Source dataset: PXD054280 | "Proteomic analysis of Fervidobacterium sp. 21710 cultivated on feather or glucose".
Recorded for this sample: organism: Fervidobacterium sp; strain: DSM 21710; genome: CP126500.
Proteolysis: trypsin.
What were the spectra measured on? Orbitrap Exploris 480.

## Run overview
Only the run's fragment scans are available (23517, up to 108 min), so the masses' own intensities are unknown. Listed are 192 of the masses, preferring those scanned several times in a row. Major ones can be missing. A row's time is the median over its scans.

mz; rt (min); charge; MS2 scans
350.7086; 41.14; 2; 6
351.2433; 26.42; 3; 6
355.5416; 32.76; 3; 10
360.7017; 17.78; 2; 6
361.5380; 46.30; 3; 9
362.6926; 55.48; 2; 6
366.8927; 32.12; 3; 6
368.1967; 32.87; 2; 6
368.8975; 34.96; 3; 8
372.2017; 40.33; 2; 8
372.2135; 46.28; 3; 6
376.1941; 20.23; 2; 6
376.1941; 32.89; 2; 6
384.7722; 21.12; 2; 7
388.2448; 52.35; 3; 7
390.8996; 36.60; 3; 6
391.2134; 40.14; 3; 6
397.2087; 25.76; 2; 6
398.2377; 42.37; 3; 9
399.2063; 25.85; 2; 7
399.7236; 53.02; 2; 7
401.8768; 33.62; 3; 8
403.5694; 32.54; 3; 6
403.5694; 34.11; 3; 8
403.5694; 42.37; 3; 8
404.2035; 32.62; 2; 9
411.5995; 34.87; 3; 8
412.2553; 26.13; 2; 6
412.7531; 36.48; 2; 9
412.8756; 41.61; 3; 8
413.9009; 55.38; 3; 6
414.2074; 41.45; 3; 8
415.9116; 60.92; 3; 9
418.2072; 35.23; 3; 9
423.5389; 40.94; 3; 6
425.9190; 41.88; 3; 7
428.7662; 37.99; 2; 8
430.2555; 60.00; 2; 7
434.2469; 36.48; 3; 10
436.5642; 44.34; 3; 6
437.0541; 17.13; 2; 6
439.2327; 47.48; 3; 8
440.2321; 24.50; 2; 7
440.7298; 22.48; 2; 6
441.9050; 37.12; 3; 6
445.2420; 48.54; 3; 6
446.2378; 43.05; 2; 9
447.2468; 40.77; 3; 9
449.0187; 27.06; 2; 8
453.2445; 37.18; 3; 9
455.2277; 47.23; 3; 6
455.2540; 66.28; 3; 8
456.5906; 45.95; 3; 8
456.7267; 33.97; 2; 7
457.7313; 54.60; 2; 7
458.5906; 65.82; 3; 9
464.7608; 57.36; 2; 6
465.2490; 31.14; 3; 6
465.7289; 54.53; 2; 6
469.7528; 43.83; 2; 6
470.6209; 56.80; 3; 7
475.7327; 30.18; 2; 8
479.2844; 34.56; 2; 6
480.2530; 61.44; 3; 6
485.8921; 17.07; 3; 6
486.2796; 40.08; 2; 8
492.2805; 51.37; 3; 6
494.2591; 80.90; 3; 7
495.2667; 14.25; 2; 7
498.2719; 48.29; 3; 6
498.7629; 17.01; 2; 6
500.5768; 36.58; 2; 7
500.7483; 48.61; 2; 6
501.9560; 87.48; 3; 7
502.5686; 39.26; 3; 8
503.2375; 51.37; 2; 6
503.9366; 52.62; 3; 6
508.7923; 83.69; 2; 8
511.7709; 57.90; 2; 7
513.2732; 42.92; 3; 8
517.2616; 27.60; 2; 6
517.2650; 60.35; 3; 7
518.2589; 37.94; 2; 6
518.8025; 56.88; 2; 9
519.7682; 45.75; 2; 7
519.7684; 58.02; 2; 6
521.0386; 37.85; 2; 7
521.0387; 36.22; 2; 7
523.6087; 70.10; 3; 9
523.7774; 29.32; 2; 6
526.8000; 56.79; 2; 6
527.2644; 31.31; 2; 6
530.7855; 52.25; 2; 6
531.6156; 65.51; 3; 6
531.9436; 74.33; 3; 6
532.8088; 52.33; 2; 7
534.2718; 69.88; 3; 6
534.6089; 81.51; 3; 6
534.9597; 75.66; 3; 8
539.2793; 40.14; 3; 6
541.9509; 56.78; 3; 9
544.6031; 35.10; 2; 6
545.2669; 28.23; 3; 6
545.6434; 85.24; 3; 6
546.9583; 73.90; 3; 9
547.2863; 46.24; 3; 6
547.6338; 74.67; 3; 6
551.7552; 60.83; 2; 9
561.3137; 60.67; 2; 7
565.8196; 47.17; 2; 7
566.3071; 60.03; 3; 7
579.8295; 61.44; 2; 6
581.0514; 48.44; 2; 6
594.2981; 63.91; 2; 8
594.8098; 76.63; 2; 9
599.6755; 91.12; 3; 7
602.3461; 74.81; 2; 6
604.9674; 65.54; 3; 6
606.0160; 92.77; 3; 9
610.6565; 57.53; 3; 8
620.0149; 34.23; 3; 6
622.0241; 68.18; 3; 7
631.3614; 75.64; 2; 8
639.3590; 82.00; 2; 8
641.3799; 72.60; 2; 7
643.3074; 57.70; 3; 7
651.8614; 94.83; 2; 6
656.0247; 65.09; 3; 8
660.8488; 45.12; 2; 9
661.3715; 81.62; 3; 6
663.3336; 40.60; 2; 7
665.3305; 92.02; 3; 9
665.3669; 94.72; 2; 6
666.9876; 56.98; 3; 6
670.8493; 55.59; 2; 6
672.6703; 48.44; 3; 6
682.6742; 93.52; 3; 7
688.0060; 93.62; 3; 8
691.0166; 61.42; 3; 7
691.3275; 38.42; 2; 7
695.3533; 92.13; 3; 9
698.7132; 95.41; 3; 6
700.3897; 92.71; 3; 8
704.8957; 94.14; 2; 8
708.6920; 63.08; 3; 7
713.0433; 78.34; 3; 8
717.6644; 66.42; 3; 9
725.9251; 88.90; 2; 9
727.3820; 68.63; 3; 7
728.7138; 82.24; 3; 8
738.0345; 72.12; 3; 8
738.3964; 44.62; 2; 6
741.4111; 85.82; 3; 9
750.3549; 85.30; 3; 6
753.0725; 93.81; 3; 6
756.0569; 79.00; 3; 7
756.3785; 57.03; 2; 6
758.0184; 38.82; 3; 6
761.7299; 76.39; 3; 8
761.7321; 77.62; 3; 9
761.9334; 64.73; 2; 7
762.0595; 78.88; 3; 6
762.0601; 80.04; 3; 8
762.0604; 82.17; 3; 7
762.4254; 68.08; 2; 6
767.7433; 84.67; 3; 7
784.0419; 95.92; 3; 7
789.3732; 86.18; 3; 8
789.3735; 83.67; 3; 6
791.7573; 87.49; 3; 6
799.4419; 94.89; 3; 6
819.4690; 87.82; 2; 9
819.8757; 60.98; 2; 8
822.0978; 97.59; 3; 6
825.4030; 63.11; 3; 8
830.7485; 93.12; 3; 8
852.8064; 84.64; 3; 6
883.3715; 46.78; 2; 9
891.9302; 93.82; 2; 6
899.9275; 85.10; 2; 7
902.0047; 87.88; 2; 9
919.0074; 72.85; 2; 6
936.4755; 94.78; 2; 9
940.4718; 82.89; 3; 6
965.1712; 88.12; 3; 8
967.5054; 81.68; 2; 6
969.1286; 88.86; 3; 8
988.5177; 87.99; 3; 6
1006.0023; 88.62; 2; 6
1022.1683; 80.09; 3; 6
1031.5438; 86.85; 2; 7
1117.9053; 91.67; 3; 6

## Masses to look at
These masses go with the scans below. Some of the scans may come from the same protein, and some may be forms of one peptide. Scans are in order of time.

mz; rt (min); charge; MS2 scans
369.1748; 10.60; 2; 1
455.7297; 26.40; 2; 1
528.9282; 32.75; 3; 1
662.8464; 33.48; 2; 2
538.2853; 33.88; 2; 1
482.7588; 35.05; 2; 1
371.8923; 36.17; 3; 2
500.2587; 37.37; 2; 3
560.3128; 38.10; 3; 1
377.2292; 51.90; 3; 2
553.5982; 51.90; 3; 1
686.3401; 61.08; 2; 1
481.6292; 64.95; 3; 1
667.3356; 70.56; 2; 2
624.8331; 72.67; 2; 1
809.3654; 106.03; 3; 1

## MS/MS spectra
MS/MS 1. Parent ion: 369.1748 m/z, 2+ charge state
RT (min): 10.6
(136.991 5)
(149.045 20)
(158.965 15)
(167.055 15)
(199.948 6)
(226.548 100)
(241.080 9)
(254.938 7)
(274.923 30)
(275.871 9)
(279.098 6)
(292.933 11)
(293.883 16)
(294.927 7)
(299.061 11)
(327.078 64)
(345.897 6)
Peptide: unassigned

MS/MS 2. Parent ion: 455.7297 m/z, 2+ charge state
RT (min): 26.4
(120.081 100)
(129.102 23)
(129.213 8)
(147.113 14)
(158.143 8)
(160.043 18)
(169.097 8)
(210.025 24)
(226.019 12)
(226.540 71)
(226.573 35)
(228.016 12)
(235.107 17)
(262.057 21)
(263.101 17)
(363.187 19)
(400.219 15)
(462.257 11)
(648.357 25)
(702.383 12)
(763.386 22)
Peptide: FDSVVSEK (almost certain, 99%)
Source protein: Arginine--tRNA ligase (argS, A0A172T1H6, Fervidobacterium pennivorans)
Annotated peaks: 120.08 = immonium F, 648.36 = y6, 129.10 = y1-H2O, 763.39 = y7, 363.19 = y3, 235.11 = a2, 263.10 = b2, 147.11 = y1, 462.26 = y4

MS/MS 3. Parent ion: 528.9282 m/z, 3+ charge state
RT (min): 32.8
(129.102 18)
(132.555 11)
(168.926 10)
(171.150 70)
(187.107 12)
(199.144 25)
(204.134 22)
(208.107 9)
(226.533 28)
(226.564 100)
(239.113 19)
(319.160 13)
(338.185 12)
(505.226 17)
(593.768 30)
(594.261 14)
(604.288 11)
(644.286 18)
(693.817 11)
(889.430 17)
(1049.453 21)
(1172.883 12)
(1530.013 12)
Peptide: VVVTHC[Carbamidomethyl]GIDVGEDGK (almost certain, 99%)
Source protein: Transketolase (JM64_07030, A0A172T449, Fervidobacterium pennivorans)
Annotated peaks: 171.15 = a2, 593.77 = y11(2+), 199.14 = b2, 204.13 = y2, 1049.45 = y10, 239.11 = int. TH, 129.10 = y1-H2O, 644.29 = y12(2+), 505.23 = y5, 889.43 = y9, 319.16 = y3, 187.11 = y2-NH3, 338.19 = int. VTH, 693.82 = y13(2+), 604.29 = y6

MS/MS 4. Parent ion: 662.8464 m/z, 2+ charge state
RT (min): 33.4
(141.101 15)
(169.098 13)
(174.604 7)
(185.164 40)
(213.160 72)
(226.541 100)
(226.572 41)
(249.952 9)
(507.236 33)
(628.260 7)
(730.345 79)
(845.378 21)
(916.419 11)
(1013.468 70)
Peptide: VIVPADPNQTDR (highly likely, 90%)
Source protein: Transketolase (JM64_07030, A0A172T449, Fervidobacterium pennivorans)
Annotated peaks: 730.35 = y6, 213.16 = b2, 1013.47 = y9, 185.16 = a2, 507.24 = y9(2+), 845.38 = y7, 141.10 = int. PA-CO, 169.10 = int. PA, 916.42 = y8

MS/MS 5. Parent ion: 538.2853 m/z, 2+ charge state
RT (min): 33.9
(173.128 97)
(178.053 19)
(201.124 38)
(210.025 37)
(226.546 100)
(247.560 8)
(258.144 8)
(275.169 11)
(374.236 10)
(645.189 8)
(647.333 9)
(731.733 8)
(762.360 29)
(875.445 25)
Peptide: SLIDDGTVQK (almost certain, 99%)
Source protein: Arginine--tRNA ligase (argS, A0A172T1H6, Fervidobacterium pennivorans)
Annotated peaks: 173.13 = a2, 201.12 = b2, 762.36 = y7, 875.45 = y8, 275.17 = y2, 374.24 = y3, 647.33 = y6, 258.14 = y2-NH3

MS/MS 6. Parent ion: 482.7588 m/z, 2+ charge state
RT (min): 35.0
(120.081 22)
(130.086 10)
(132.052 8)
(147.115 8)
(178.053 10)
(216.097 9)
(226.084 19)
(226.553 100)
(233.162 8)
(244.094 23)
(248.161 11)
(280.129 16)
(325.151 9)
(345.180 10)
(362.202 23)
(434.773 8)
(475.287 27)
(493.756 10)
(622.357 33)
Peptide: ENVFINTK (almost certain, 99%)
Source protein: Aldo/keto reductase (ENT78_07745, A0A7V4KDX3, Fervidobacterium pennivorans)
Annotated peaks: 622.36 = y5, 475.29 = y4, 362.20 = y3, 244.09 = b2, 120.08 = immonium F, 226.08 = b2-H2O, 248.16 = y2, 345.18 = y3-NH3, 130.09 = y1-NH3, 216.10 = a2, 325.15 = b3-H2O, 147.12 = y1

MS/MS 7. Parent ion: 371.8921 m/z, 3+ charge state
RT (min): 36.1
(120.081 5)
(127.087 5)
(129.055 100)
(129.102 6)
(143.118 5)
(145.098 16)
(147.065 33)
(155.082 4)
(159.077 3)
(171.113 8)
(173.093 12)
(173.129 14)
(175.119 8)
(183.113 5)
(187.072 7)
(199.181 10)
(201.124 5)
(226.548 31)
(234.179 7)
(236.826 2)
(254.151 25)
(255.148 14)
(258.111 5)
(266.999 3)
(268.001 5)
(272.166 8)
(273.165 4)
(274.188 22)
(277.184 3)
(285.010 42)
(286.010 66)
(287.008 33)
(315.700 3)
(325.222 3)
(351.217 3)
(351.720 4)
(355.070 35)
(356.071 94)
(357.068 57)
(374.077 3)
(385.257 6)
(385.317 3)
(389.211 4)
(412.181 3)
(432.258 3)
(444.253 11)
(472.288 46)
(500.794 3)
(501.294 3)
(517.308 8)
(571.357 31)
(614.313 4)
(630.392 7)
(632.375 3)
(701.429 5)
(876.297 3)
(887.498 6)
Peptide: IIGEALKDVR (highly likely, 90%)
Source protein: Aldo/keto reductase (ENT78_07745, A0A7V4KDX3, Fervidobacterium pennivorans)
Annotated peaks: 274.19 = y2, 444.25 = y8(2+), 199.18 = a2, 175.12 = y1, 517.31 = y4, 630.39 = y5, 887.50 = y8, 701.43 = y6, 389.21 = y3, 315.70 = y5(2+), 501.29 = y9(2+)+i, 500.79 = y9(2+), 351.22 = y6(2+)

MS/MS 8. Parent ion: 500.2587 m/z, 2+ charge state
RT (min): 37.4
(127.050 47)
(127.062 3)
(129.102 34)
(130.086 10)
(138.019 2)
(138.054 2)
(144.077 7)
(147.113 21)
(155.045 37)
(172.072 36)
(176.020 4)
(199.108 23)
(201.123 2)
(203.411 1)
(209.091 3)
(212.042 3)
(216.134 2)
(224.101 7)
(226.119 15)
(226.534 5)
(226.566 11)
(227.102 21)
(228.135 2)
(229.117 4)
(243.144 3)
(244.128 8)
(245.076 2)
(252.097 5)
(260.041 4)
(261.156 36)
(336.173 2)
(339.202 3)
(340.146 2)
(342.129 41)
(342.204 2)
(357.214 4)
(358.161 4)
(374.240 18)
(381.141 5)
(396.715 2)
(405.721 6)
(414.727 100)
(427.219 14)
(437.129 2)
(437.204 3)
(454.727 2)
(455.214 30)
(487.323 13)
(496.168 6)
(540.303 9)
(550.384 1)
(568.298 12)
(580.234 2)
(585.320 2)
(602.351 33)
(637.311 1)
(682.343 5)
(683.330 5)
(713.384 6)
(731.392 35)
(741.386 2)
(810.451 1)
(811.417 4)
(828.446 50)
Peptide: not identified

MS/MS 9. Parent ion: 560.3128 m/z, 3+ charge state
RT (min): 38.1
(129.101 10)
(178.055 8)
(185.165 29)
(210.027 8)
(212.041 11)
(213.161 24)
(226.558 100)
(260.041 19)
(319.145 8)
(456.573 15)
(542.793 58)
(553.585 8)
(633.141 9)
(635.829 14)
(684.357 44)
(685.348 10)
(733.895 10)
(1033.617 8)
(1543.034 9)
Peptide: VIVPADPNQTDRVVR (highly likely, 90%)
Source protein: Transketolase (JM64_07030, A0A172T449, Fervidobacterium pennivorans)
Annotated peaks: 542.79 = y9(2+), 684.36 = y12(2+), 185.17 = a2, 213.16 = b2, 456.57 = y12(3+), 635.83 = y11(2+), 733.90 = y13(2+)

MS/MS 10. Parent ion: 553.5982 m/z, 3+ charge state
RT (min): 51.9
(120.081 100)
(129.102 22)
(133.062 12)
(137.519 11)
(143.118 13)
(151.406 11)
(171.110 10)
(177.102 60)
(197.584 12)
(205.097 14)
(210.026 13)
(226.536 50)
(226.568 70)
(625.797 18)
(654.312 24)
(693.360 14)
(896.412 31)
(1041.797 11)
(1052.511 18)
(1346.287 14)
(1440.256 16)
Peptide: GFFGPTGVDEEYRGK (highly likely, 90%)
Source protein: GNAT family N-acetyltransferase (ENU12_01010, A0A172T4U0, Fervidobacterium pennivorans)
Annotated peaks: 120.08 = immonium F, 177.10 = a2, 896.41 = y7, 654.31 = y12(2+), 129.10 = y1-H2O, 1052.51 = y9, 625.80 = y11(2+), 205.10 = b2

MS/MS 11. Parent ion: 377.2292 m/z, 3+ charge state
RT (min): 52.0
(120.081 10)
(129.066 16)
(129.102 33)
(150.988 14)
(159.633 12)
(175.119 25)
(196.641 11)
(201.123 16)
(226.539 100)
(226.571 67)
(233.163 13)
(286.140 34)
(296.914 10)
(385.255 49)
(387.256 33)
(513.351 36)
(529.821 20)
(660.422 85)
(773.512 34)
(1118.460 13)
Peptide: AGDILFKPLR (almost certain, 99%)
Source protein: ROK family protein (ENT78_07425, A0A7V4KDU1, Fervidobacterium pennivorans)
Annotated peaks: 660.42 = y5, 385.26 = y3, 513.35 = y4, 773.51 = y6, 286.14 = int. GDI, 387.26 = y6(2+), 175.12 = y1, 529.82 = y9(2+), 129.07 = b2, 120.08 = immonium F

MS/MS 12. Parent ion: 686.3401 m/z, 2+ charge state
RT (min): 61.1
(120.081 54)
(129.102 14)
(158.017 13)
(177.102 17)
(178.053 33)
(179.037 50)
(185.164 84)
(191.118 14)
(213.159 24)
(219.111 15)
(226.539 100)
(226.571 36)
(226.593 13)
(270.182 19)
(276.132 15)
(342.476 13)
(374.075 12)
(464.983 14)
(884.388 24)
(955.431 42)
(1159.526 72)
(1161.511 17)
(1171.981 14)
Peptide: IVGFAC[Carbamidomethyl]YDATVR (highly likely, 90%)
Source protein: GNAT family N-acetyltransferase (ENU12_01010, A0A172T4U0, Fervidobacterium pennivorans)
Annotated peaks: 185.16 = a2, 1159.53 = y10, 120.08 = immonium F, 955.43 = y8, 213.16 = b2, 884.39 = y7, 270.18 = b3, 219.11 = int. FA, 191.12 = int. FA-CO

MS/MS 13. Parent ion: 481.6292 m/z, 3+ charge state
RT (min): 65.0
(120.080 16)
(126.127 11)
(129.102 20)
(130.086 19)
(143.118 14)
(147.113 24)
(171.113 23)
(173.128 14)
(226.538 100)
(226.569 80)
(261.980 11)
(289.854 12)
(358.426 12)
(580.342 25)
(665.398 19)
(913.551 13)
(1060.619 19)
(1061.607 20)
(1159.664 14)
Peptide: IGIVFGTRPEIIK (almost certain, 99%)
Source protein: UDP-N-acetylglucosamine 2-epimerase (non-hydrolyzing) (JM64_01520, A0A172T1F7, Fervidobacterium pennivorans)
Annotated peaks: 580.34 = y10(2+), 147.11 = y1, 171.11 = b2, 129.10 = y1-H2O, 1060.62 = y9, 130.09 = y1-NH3, 665.40 = y12(2+), 120.08 = immonium F, 1159.66 = y10, 143.12 = a2, 913.55 = y8

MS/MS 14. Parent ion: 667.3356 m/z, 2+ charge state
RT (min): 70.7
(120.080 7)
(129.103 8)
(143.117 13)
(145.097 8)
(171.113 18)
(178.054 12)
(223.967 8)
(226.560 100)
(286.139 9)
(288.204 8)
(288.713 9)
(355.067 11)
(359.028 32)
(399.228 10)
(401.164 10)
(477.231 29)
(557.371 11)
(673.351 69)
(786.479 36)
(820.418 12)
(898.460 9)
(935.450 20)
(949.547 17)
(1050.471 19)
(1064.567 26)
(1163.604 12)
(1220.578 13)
Peptide: LGLN[Deamidated]DFPVSGDAK (almost certain, 99%)
Source protein: Transketolase (JM64_07030, A0A172T449, Fervidobacterium pennivorans)
Annotated peaks: 673.35 = y7, 477.23 = y5, 935.45 = y9, 1050.47 = y10, 171.11 = b2, 1220.58 = y12, 143.12 = a2, 820.42 = y8, 399.23 = b4, 401.16 = int. GLN[Deamidated]D, 286.14 = int. GLN[Deamidated], 129.10 = y1-H2O, 120.08 = immonium F

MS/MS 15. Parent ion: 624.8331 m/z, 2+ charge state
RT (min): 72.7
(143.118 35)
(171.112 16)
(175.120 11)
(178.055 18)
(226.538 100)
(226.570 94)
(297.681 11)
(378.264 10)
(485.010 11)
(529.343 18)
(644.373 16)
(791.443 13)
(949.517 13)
Peptide: GLEGTFDIQIR (almost certain, 99%)
Source protein: Small ribosomal subunit protein uS9 (rpsI, A0A172T1N9, Fervidobacterium pennivorans)
Annotated peaks: 143.12 = a2, 529.34 = y4, 171.11 = b2, 644.37 = y5, 791.44 = y6, 949.52 = y8, 175.12 = y1

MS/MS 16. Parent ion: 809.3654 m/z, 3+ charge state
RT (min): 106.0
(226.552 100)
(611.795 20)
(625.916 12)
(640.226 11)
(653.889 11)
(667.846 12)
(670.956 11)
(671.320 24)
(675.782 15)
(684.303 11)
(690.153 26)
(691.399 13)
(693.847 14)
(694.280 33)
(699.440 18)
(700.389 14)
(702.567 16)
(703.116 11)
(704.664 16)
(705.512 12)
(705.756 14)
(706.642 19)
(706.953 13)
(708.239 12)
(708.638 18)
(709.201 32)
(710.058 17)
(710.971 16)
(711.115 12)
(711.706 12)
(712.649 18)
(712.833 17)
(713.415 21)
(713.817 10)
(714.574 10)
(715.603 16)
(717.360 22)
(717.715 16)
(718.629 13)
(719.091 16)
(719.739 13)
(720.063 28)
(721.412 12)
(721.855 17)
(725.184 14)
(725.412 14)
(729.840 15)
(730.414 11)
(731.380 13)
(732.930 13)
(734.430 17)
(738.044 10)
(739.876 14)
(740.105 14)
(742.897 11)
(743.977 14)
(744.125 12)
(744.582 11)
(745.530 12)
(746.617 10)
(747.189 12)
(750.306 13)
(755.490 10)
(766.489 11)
Peptide: none found

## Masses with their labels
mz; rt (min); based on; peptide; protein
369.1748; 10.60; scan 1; not assigned; -
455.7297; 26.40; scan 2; FDSVVSEK; argS
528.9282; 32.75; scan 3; VVVTHC[Carbamidomethyl]GIDVGEDGK; Transketolase (A0A172T449)
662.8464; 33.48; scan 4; VIVPADPNQTDR; Transketolase (A0A172T449)
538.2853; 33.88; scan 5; SLIDDGTVQK; argS
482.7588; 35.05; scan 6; ENVFINTK; Aldo/keto reductase (A0A7V4KDX3)
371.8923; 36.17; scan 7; IIGEALKDVR; Aldo/keto reductase (A0A7V4KDX3)
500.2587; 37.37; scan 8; not assigned; -
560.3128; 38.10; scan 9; VIVPADPNQTDRVVR; Transketolase (A0A172T449)
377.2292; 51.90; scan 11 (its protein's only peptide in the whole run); AGDILFKPLR; ROK family protein (A0A7V4KDU1) (rests on one peptide)
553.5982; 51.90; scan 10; GFFGPTGVDEEYRGK; GNAT family N-acetyltransferase (A0A172T4U0)
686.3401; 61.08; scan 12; IVGFAC[Carbamidomethyl]YDATVR; GNAT family N-acetyltransferase (A0A172T4U0)
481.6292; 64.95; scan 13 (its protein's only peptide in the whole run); IGIVFGTRPEIIK; UDP-N-acetylglucosamine 2-epimerase (non-hydrolyzing) (A0A172T1F7) (rests on one peptide)
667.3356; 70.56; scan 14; LGLN[Deamidated]DFPVSGDAK; Transketolase (A0A172T449)
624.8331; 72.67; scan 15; GLEGTFDIQIR; rpsI
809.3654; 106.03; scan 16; not assigned; -

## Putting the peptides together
- Scans 2 and 5: 2 peptides of Arginine--tRNA ligase (argS, A0A172T1H6, Fervidobacterium pennivorans). These scans cover residues 243-260 of its 542 residues.
- Scans 3, 4, 9 and 14: 4 peptides of Transketolase (JM64_07030, A0A172T449, Fervidobacterium pennivorans). These scans cover residues 416-430, 449-463 and 595-607 of its 629 residues.
- Scans 6 and 7: 2 peptides of Aldo/keto reductase (ENT78_07745, A0A7V4KDX3, Fervidobacterium pennivorans). These scans cover residues 65-82 of its 309 residues.
- Scans 10 and 12: 2 peptides of GNAT family N-acetyltransferase (ENU12_01010, A0A172T4U0, Fervidobacterium pennivorans). These scans cover residues 77-103 of its 160 residues.